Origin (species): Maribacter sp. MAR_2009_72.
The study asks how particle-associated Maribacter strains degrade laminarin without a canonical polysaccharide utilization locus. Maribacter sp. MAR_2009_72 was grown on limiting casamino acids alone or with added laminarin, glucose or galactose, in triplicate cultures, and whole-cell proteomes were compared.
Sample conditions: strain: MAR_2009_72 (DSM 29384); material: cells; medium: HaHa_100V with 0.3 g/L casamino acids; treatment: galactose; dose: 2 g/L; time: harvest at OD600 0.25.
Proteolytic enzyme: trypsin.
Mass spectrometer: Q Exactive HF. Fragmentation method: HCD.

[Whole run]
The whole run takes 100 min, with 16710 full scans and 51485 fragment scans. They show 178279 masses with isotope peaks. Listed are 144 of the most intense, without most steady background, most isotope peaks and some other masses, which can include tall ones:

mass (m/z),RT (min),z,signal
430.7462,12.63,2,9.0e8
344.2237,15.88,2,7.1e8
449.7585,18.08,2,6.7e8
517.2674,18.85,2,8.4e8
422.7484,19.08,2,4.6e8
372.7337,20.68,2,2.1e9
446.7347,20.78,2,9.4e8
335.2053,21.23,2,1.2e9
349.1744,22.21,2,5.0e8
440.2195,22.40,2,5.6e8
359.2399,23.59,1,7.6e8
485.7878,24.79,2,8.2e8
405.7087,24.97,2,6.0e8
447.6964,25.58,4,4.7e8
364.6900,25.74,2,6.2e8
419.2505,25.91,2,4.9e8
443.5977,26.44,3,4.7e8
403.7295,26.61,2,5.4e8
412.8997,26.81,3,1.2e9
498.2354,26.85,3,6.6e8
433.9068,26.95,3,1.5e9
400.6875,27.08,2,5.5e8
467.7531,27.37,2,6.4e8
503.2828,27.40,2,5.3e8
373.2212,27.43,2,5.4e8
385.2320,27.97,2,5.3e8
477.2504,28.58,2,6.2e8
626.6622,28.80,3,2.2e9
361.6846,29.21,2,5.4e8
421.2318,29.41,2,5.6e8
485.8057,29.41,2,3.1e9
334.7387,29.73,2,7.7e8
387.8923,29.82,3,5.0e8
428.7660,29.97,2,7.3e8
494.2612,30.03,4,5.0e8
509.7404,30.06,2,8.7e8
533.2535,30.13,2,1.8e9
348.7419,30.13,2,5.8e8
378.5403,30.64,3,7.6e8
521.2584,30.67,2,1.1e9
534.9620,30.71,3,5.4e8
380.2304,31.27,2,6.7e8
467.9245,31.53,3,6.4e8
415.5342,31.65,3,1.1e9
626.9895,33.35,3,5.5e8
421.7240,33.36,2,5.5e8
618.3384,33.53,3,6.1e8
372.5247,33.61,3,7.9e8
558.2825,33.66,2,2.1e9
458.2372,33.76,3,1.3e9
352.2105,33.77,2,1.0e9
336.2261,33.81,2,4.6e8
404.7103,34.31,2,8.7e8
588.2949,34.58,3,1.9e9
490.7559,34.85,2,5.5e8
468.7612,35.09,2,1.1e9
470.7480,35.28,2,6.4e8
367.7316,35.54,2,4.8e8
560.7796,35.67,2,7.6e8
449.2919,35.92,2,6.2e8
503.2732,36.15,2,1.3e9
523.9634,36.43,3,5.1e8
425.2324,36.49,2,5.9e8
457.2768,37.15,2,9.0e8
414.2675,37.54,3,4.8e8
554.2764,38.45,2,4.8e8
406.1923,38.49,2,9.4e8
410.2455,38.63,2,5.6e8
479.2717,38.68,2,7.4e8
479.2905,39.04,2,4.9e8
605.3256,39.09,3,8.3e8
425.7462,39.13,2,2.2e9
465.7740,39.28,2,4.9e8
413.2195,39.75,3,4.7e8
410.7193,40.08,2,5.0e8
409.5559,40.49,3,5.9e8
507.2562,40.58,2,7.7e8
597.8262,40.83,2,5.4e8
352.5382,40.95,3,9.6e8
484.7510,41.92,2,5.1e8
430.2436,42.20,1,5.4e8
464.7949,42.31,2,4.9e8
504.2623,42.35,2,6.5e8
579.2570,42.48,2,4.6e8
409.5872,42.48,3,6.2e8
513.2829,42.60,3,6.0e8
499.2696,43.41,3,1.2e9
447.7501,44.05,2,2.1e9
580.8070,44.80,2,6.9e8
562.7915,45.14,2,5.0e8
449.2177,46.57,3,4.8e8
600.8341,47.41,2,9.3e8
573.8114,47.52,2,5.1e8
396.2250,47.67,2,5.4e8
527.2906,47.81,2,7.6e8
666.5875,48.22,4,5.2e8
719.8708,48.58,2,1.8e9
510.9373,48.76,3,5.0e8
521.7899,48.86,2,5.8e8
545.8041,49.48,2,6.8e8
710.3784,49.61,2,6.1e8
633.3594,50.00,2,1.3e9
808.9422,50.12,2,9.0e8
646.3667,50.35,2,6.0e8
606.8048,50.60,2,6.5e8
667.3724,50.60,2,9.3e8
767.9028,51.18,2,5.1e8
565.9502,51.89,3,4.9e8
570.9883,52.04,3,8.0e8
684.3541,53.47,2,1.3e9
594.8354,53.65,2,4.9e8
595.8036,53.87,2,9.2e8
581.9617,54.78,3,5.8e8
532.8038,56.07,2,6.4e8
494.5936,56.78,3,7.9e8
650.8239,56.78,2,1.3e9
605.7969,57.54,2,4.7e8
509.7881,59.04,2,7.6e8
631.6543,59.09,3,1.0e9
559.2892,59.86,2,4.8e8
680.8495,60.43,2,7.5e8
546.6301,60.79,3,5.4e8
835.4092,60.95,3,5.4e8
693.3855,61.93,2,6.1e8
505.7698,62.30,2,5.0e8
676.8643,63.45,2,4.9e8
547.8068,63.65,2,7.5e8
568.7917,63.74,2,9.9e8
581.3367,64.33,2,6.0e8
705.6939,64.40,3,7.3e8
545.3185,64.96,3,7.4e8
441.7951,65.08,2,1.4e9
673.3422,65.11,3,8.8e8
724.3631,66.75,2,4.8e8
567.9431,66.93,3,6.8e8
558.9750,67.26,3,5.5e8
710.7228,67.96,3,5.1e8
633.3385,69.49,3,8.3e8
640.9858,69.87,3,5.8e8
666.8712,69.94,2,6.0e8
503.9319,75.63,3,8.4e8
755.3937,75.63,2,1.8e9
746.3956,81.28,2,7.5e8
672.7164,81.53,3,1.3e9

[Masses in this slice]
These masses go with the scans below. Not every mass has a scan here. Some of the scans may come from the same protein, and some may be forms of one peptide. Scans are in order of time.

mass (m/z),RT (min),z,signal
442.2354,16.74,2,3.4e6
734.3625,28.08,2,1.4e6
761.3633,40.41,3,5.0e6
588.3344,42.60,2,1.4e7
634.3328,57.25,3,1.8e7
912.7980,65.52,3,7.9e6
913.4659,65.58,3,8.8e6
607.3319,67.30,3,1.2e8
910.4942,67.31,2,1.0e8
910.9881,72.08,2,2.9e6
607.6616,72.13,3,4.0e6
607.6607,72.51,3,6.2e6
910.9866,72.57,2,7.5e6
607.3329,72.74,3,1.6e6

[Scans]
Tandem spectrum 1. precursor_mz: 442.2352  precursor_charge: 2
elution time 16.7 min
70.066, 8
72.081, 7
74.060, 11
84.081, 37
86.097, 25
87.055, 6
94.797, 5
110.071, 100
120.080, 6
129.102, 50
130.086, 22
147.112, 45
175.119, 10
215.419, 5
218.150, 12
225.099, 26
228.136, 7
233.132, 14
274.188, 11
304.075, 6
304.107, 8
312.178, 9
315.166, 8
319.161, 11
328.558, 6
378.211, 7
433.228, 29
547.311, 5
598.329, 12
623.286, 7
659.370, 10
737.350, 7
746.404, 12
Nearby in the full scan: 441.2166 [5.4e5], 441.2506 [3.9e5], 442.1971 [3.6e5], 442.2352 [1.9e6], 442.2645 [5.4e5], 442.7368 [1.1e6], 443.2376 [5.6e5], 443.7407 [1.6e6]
Assigned peaks: 147.112: y1 +K | 319.161: y3 +GD | 659.370: y6 +LNL | 746.404: y7 +S | 225.099: b2 +HS | 737.350: b7 | 129.102: y1-H2O | 130.086: y1-NH3 | 433.228: precursor-H2O²⁺ | 228.136: internal LN | 315.166: internal SLN | 84.081: imm(K-NH3) | 86.097: imm(L/I) | 87.055: imm(N) | 110.071: imm(H)
Candidate: HSLNLGDK
Match confidence: 70%
Could also be: another sequence or form - 30%
Protein: Phosphatidylcholine 1-acylhydrolase (SAMN05192545_2508, A0ABY0UPD2, Maribacter dokdonensis), if the peptide is right

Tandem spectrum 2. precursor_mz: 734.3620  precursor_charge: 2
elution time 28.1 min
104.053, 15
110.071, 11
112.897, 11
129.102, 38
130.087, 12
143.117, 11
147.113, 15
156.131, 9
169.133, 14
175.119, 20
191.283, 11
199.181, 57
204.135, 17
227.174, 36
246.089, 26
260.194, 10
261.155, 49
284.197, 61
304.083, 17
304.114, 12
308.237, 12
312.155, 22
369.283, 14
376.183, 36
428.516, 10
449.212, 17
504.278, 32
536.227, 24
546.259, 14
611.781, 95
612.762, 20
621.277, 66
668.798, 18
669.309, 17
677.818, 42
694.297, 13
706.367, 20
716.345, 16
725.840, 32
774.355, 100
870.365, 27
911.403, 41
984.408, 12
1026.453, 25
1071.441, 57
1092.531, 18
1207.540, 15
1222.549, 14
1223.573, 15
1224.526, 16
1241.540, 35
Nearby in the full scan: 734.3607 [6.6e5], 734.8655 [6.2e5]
Assigned peaks: 147.113: y1 +K | 204.135: y2 +G | 261.155: y3 +G | 376.183: y4 +D | 870.365: y8 | 984.408: y9 +N | 1071.441: y10 +S | 536.227: y10²⁺ | 1241.540: y12 +GI | 621.277: y12²⁺ | 677.818: y13²⁺ +L | 227.174: b2 +LL | 284.197: b3 +G | 1092.531: b10 | 129.102: y1-H2O | 130.087: y1-NH3 | 1224.526: y12-NH3 | 612.762: y12-NH3²⁺ | 669.309: y13-NH3²⁺ | 199.181: a2 | 725.840: precursor-NH3²⁺ | 110.071: imm(H)
Candidate: LLGISNHNQDDGGK
Match confidence: 99%

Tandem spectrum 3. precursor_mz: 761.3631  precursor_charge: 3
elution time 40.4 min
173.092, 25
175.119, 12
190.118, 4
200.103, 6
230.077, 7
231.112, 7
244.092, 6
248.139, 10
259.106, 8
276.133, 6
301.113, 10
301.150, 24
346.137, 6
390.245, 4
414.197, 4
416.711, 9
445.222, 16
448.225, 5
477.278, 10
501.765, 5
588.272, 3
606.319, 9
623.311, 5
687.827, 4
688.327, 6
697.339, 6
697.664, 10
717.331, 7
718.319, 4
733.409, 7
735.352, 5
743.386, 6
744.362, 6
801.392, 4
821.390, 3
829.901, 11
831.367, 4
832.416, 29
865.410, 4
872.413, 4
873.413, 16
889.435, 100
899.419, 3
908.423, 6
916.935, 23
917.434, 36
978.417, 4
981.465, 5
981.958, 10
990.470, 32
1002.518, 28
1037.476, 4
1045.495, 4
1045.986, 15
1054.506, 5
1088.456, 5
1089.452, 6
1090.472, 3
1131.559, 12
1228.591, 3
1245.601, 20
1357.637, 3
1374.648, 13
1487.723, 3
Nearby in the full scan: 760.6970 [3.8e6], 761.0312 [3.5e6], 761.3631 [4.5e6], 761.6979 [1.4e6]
Assigned peaks: 175.119: y1 +R | 390.245: y3 +SK | 477.278: y4 +S | 606.319: y5 +E | 832.416: y7 +PE | 416.711: y7²⁺ | 889.435: y8 +G | 445.222: y8²⁺ | 1002.518: y9 +I | 501.765: y9²⁺ | 1131.559: y10 +E | 1245.601: y11 +N | 623.311: y11²⁺ | 1374.648: y12 +E | 687.827: y12²⁺ | 1487.723: y13 +L | 744.362: y13²⁺ | 801.392: y14²⁺ +N | 829.901: y15²⁺ +G | 873.413: y16²⁺ +S | 916.935: y17²⁺ +S | 990.470: y18²⁺ +F | 1054.506: y19²⁺ +Q | 173.092: b2 +TA | 301.150: b3 +Q | 872.413: y8-NH3 | 1228.591: y11-NH3 | 821.390: y15-NH3²⁺ | 908.423: y17-NH3²⁺ | 981.465: y18-H2O²⁺ | 981.958: y18-NH3²⁺ | 1045.495: y19-H2O²⁺ | 1045.986: y19-NH3²⁺ | 200.103: internal AQ | 244.092: internal EN | 248.139: internal QF-CO | 259.106: internal SGN | 276.133: internal QF | 346.137: internal SSGN | 414.197: internal GNLE | 688.327: y12²⁺ M+1 | 917.434: y17²⁺ M+1
Candidate: TAQFSSGNLENEIGPEESSKR via the M+2 peak
Match confidence: 99%

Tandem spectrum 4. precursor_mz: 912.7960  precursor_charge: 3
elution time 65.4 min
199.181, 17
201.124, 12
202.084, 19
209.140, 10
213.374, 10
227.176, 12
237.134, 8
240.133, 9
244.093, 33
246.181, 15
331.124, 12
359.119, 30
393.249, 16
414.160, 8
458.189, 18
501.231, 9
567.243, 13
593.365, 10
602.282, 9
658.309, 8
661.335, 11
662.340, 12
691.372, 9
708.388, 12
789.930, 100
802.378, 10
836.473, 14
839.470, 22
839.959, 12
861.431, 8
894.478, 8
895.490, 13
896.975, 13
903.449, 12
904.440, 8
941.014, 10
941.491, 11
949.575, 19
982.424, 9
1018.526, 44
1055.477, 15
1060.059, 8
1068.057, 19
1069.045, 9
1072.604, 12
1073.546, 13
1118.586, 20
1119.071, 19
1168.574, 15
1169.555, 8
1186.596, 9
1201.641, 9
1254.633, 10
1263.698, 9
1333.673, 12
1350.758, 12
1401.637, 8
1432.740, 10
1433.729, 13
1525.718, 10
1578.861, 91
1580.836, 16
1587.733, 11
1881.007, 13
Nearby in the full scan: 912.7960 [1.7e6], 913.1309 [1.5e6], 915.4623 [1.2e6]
Assigned peaks: 246.181: y2 +VK | 393.249: y3 +F | 593.365: y5 +SI | 708.388: y6 +D | 836.473: y7 +K | 949.575: y8 +L | 1350.758: y12 | 1578.861: y14 +PM | 789.930: y14²⁺ | 839.470: y15²⁺ +V | 896.975: y16²⁺ +D | 1018.526: y18²⁺ +NE | 1068.057: y19²⁺ +V | 1118.586: y20²⁺ +T | 501.231: b5 | 602.282: b6 +T | 691.372: y6-NH3 | 240.133: b3-H2O | 199.181: internal IL-CO | 201.124: internal LS | 202.084: internal SN | 227.176: internal IL | 244.093: internal NE | 331.124: internal SNE | 359.119: internal NED | 458.189: internal VNED
Candidate: GLSNETVNEDVPMSNSILKDSIFVK
Match confidence: 99%

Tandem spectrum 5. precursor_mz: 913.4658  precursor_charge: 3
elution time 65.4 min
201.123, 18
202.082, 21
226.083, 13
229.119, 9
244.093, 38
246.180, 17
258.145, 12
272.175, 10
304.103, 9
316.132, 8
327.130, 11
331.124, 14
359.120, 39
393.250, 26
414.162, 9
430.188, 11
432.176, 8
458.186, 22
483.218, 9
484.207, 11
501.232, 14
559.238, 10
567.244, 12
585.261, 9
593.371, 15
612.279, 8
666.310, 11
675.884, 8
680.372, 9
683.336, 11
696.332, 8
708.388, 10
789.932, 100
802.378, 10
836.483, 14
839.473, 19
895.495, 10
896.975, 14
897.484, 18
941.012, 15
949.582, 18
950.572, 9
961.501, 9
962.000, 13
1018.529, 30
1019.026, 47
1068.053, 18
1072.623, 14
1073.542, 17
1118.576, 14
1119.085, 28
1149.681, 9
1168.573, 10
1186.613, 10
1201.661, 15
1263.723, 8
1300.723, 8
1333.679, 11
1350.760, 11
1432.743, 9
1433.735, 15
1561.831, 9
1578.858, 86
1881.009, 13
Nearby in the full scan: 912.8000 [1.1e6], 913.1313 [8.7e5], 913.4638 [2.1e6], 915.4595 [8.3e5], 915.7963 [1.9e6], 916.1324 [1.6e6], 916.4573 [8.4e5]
Assigned peaks: 246.180: y2 +VK | 393.250: y3 +F | 593.371: y5 +SI | 708.388: y6 +D | 836.483: y7 +K | 949.582: y8 +L | 1149.681: y10 +SI | 1263.723: y11 +N | 1350.760: y12 +S | 675.884: y12²⁺ | 1578.858: y14 +PM | 789.932: y14²⁺ | 839.473: y15²⁺ +V | 896.975: y16²⁺ +D | 961.501: y17²⁺ +E | 1018.529: y18²⁺ +N | 1068.053: y19²⁺ +V | 1118.576: y20²⁺ +T | 258.145: b3 +GLS | 501.232: b5 +NE | 1561.831: y14-NH3 | 483.218: b5-H2O | 484.207: b5-NH3 | 585.261: b6-NH3 | 683.336: b7-H2O | 201.123: internal LS | 202.082: internal SN | 226.083: internal NE-H2O | 244.093: internal NE | 316.132: internal PMS | 331.124: internal SNE | 359.120: internal NED | 458.186: internal VNED | 897.484: y16²⁺ M+1 | 962.000: y17²⁺ M+1 | 1019.026: y18²⁺ M+1 | 1119.085: y20²⁺ M+1
Candidate: GLSNETVNEDVPMSNSILKDSIFVK via the M+2 peak
Match confidence: 99%

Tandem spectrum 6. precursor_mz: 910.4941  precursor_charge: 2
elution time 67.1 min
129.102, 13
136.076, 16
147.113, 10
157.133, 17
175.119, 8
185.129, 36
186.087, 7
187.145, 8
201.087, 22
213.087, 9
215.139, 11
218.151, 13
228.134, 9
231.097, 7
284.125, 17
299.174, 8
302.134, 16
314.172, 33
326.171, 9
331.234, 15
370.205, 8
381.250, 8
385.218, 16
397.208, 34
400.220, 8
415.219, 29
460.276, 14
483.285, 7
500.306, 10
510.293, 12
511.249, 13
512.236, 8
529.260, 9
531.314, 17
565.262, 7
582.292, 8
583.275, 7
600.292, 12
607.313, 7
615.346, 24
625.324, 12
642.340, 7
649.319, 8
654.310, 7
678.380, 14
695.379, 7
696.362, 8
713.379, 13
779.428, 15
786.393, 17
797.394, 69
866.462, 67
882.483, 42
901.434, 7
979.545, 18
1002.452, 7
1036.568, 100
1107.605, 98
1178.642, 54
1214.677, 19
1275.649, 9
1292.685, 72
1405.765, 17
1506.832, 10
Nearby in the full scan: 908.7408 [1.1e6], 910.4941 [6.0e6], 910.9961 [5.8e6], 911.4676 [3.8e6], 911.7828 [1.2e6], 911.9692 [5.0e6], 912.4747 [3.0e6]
Assigned peaks: 147.113: y1 +K | 218.151: y2 +A | 331.234: y3 +L | 460.276: y4 +E | 531.314: y5 +A | 678.380: y6 +F | 779.428: y7 +T | 866.462: y8 +S | 979.545: y9 +I | 1036.568: y10 +G | 1107.605: y11 +A | 1178.642: y12 +A | 1292.685: y13 +N | 1405.765: y14 +L | 1506.832: y15 +T | 185.129: b2 +IA | 314.172: b3 +E | 415.219: b4 +T | 642.340: b6 +LN | 713.379: b7 +A | 129.102: y1-H2O | 1275.649: y13-NH3 | 397.208: b4-H2O | 510.293: b5-H2O | 625.324: b6-NH3 | 695.379: b7-H2O | 696.362: b7-NH3 | 157.133: a2 | 186.087: internal NA | 187.145: internal TL-CO | 201.087: internal AE | 213.087: internal ET-H2O | 215.139: internal TL | 228.134: internal LN | 231.097: internal ET | 284.125: internal AET-H2O | 299.174: internal LNA | 302.134: internal AET | 400.220: internal TLNA
Candidate: IAETLNAAGISTFAELAK
Match confidence: 99%

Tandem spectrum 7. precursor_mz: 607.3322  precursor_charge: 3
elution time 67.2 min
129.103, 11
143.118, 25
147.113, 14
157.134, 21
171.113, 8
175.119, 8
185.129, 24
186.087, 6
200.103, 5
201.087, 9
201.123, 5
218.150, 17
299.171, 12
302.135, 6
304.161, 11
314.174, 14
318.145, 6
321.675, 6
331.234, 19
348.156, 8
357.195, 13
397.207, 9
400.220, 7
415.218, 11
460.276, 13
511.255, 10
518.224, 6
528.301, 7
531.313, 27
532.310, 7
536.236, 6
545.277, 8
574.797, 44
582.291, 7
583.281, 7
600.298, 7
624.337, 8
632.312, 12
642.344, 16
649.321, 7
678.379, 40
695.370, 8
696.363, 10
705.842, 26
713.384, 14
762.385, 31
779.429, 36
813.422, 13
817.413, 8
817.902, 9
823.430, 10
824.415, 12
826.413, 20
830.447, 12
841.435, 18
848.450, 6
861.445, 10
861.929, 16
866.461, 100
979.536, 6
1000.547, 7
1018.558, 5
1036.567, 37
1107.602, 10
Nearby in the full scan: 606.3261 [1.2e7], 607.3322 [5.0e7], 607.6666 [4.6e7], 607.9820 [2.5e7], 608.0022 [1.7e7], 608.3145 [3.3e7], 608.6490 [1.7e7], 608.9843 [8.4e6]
Same neutral mass as scan 6, in a different charge state and at about the same time. The peaks in common include that scan's y4, y5, y6, y7, y8, y9, y10 and y11.
Assigned peaks: 147.113: y1 +K | 218.150: y2 +A | 331.234: y3 +L | 460.276: y4 +E | 531.313: y5 +A | 678.379: y6 +F | 779.429: y7 +T | 866.461: y8 +S | 979.536: y9 +I | 1036.567: y10 +G | 1107.602: y11 +A | 185.129: b2 +IA | 314.174: b3 +E | 415.218: b4 +T | 528.301: b5 +L | 642.344: b6 +N | 713.384: b7 +A | 841.435: b9 +AG | 129.103: y1-H2O | 201.123: y2-NH3 | 848.450: y8-H2O | 1018.558: y10-H2O | 397.207: b4-H2O | 624.337: b6-H2O | 695.370: b7-H2O | 823.430: b9-H2O | 824.415: b9-NH3 | 157.134: a2 | 143.118: internal GI-CO | 171.113: internal GI | 186.087: internal NA | 200.103: internal AAG | 201.087: internal AE | 299.171: internal LNA | 302.135: internal AET | 348.156: internal FAE | 400.220: internal TLNA
Candidate: IAETLNAAGISTFAELAK
Match confidence: 99%

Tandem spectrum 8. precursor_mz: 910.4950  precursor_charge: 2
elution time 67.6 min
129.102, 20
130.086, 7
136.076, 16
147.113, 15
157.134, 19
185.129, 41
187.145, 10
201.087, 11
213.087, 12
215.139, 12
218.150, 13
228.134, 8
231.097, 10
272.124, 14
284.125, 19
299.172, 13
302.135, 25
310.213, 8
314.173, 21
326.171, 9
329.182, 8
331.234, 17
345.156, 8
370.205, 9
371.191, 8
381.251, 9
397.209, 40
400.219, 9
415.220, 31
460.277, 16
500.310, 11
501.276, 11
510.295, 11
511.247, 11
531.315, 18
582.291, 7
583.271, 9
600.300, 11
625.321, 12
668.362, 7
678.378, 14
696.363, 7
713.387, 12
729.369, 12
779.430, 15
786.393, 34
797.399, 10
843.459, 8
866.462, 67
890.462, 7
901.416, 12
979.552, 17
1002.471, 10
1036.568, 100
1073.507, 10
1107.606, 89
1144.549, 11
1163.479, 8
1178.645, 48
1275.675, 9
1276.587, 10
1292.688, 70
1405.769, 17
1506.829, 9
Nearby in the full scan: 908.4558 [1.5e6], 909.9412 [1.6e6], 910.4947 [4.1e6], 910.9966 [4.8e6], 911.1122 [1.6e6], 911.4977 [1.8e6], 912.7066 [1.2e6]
The same neutral mass as scan 7, at another charge and at about the same time. Recurring here: scan 7's y4, y5, y6, y7, y8, y9, y10 and y11.
Assigned peaks: 147.113: y1 +K | 218.150: y2 +A | 331.234: y3 +L | 460.277: y4 +E | 531.315: y5 +A | 678.378: y6 +F | 779.430: y7 +T | 866.462: y8 +S | 979.552: y9 +I | 1036.568: y10 +G | 1107.606: y11 +A | 1178.645: y12 +A | 1292.688: y13 +N | 1405.769: y14 +L | 1506.829: y15 +T | 185.129: b2 +IA | 314.173: b3 +E | 415.220: b4 +T | 713.387: b7 +LNA | 129.102: y1-H2O | 130.086: y1-NH3 | 397.209: b4-H2O | 510.295: b5-H2O | 625.321: b6-NH3 | 696.363: b7-NH3 | 157.134: a2 | 187.145: internal TL-CO | 201.087: internal AE | 213.087: internal ET-H2O | 215.139: internal TL | 228.134: internal LN | 231.097: internal ET | 284.125: internal AET-H2O | 299.172: internal LNA | 302.135: internal AET | 329.182: internal TLN | 400.219: internal TLNA
Candidate: IAETLNAAGISTFAELAK
Match confidence: 99%
Another precursor seems to contribute: NMVTGAAQM[+15.9949]DGAILVVAATDGPMPQTR/3 at m/z 911.11, with 501.276: y4 | 729.369: y6 | 786.393: y7 | 901.416: y8 | 1002.471: y9 | 1073.507: y10 | 1144.549: y11 | 1163.479: b12

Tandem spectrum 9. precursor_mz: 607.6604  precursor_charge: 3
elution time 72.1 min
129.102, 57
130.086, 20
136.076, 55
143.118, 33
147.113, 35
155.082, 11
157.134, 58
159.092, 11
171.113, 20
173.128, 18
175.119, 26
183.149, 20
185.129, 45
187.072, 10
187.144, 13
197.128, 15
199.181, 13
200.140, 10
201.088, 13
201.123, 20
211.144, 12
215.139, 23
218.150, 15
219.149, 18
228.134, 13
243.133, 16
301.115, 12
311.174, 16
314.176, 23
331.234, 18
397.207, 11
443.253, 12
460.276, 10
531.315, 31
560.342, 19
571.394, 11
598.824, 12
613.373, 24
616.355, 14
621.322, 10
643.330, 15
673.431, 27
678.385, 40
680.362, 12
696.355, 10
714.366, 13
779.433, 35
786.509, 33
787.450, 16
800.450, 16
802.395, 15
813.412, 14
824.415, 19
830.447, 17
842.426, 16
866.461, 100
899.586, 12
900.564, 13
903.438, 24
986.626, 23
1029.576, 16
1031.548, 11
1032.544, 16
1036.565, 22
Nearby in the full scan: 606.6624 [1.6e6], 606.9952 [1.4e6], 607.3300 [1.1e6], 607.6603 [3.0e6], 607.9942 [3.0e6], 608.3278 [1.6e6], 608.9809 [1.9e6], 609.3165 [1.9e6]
Relative to scan 8, this peptide measures about 0.98 Da heavier. Shared peaks include scan 8's y2, y3, y4, y5, y6, y7, y8 and y10. Shifted by that mass: scan 8's b7 to 714.366.
Assigned peaks: 147.113: y1 +K | 218.150: y2 +A | 331.234: y3 +L | 460.276: y4 +E | 531.315: y5 +A | 678.385: y6 +F | 779.433: y7 +T | 866.461: y8 +S | 1036.565: y10 +GI | 185.129: b2 +IA | 643.330: b6 | 714.366: b7 +A | 842.426: b9 +AG | 129.102: y1-H2O | 130.086: y1-NH3 | 200.140: y2-H2O | 201.123: y2-NH3 | 443.253: y4-NH3 | 397.207: b4-H2O | 696.355: b7-H2O | 824.415: b9-H2O | 157.134: a2 | 143.118: internal GI-CO | 171.113: internal GI | 187.072: internal N[+0.9840]A | 187.144: internal TL-CO | 197.128: internal TL-H2O | 201.088: internal AE | 215.139: internal TL | 243.133: internal EL
Candidate: IAETLN[+0.9840]AAGISTFAELAK
Match confidence: 98%

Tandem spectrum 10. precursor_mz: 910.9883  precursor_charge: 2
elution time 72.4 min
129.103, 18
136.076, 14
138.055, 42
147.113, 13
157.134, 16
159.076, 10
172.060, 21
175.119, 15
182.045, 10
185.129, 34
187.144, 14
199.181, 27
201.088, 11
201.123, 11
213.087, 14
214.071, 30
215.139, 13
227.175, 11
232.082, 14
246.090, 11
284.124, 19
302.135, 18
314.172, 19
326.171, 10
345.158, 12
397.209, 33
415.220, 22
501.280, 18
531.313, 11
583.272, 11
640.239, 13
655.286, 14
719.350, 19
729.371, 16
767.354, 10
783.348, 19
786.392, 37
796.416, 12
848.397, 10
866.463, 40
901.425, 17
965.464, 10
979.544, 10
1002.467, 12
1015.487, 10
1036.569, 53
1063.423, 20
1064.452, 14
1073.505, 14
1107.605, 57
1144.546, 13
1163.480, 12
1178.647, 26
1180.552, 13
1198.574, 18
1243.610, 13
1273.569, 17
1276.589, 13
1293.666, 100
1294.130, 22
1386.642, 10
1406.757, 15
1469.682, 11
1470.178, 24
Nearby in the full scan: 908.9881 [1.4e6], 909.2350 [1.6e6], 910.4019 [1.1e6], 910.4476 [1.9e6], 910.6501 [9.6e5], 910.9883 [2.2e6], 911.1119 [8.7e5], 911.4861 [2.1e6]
Same neutral mass as scan 9, in a different charge state and at about the same time. The peaks in common include scan 9's b2, y1, y5, y8 and y10.
Assigned peaks: 147.113: y1 +K | 531.313: y5 | 866.463: y8 +STF | 979.544: y9 +I | 1036.569: y10 +G | 1107.605: y11 +A | 1178.647: y12 +A | 1293.666: y13 +N[+0.9840] | 1406.757: y14 +L | 185.129: b2 +IA | 314.172: b3 +E | 415.220: b4 +T | 129.103: y1-H2O | 201.123: y2-NH3 | 397.209: b4-H2O | 157.134: a2 | 284.124: internal AET-H2O | 302.135: internal AET
Candidate: IAETLN[+0.9840]AAGISTFAELAK
Match confidence: 99%

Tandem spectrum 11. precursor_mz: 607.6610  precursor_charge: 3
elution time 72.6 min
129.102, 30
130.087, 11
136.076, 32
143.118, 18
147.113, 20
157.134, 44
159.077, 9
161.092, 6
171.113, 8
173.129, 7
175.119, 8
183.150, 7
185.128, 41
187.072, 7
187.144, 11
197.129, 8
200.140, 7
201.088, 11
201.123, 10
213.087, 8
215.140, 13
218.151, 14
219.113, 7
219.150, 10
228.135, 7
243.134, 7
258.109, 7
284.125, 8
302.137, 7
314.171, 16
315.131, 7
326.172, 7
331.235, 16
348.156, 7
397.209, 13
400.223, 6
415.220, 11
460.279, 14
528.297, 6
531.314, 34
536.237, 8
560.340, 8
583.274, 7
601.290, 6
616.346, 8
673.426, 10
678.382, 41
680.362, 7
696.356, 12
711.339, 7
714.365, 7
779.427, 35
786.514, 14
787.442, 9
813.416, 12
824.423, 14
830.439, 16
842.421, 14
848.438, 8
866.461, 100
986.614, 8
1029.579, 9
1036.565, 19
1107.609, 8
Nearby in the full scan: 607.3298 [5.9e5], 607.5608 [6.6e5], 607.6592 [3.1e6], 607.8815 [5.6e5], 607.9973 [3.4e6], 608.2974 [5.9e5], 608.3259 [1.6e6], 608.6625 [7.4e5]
Same neutral mass as scan 10, at another charge and at about the same time. The peaks in common include that scan's b2, b3, b4, y1, y5, y8, y10 and y11.
Assigned peaks: 147.113: y1 +K | 218.151: y2 +A | 331.235: y3 +L | 460.279: y4 +E | 531.314: y5 +A | 678.382: y6 +F | 779.427: y7 +T | 866.461: y8 +S | 1036.565: y10 +GI | 1107.609: y11 +A | 185.128: b2 +IA | 314.171: b3 +E | 415.220: b4 +T | 528.297: b5 +L | 714.365: b7 +N[+0.9840]A | 842.421: b9 +AG | 129.102: y1-H2O | 130.087: y1-NH3 | 200.140: y2-H2O | 201.123: y2-NH3 | 848.438: y8-H2O | 397.209: b4-H2O | 696.356: b7-H2O | 824.423: b9-H2O | 157.134: a2 | 143.118: internal GI-CO | 159.077: internal N[+0.9840]A-CO | 171.113: internal GI | 187.072: internal N[+0.9840]A | 187.144: internal TL-CO | 197.129: internal TL-H2O | 201.088: internal AE | 215.140: internal TL | 219.113: internal FA | 243.134: internal EL | 258.109: internal N[+0.9840]AA | 284.125: internal AET-H2O | 302.137: internal AET | 315.131: internal N[+0.9840]AAG | 348.156: internal FAE
Candidate: IAETLN[+0.9840]AAGISTFAELAK
Match confidence: 95%

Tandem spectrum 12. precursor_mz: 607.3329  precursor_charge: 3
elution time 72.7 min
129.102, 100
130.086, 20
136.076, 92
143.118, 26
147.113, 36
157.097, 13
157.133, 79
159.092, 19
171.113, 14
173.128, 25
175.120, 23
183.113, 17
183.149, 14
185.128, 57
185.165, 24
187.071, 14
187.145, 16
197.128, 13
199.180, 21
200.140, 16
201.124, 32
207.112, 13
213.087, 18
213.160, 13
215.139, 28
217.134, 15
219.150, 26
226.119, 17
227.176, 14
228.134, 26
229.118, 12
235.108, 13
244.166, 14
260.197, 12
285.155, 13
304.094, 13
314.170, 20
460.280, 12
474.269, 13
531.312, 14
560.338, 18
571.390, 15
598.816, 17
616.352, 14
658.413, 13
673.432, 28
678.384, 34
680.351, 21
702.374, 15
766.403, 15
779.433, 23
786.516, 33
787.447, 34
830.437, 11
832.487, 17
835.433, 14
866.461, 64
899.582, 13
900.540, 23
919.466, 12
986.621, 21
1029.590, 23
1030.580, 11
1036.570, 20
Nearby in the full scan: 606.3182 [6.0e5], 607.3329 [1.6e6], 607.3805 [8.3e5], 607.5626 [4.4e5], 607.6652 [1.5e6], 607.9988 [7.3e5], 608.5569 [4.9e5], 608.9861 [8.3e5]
Same neutral mass as scan 8, at another charge, but 5 min later. Recurring here: scan 8's b3, y1, y4, y5, y6, y7, y8 and y10.
Assigned peaks: 147.113: y1 +K | 460.280: y4 +ELA | 531.312: y5 +A | 678.384: y6 +F | 779.433: y7 +T | 866.461: y8 +S | 1036.570: y10 +GI | 185.128: b2 +IA | 314.170: b3 +E | 129.102: y1-H2O | 130.086: y1-NH3 | 200.140: y2-H2O | 201.124: y2-NH3 | 766.403: b8-H2O | 157.133: a2
Candidate: IAETLNAAGISTFAELAK
Match confidence: 99%

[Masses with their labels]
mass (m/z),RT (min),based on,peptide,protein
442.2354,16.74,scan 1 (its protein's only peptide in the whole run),HSLNLGDK (uncertain),"Phosphatidylcholine 1-acylhydrolase (A0ABY0UPD2), if the peptide is right (rests on one peptide)"
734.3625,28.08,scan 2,LLGISNHNQDDGGK,-
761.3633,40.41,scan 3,TAQFSSGNLENEIGPEESSKR via the M+2 peak,-
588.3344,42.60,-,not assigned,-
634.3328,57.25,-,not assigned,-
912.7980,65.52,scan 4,GLSNETVNEDVPMSNSILKDSIFVK,-
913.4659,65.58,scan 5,GLSNETVNEDVPMSNSILKDSIFVK via the M+2 peak,-
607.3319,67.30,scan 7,IAETLNAAGISTFAELAK,-
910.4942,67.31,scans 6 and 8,IAETLNAAGISTFAELAK,-
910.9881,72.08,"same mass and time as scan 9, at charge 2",IAETLN[+0.9840]AAGISTFAELAK,-
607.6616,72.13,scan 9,IAETLN[+0.9840]AAGISTFAELAK,-
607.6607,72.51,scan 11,IAETLN[+0.9840]AAGISTFAELAK,-
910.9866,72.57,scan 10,IAETLN[+0.9840]AAGISTFAELAK,-
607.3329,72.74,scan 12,IAETLNAAGISTFAELAK,-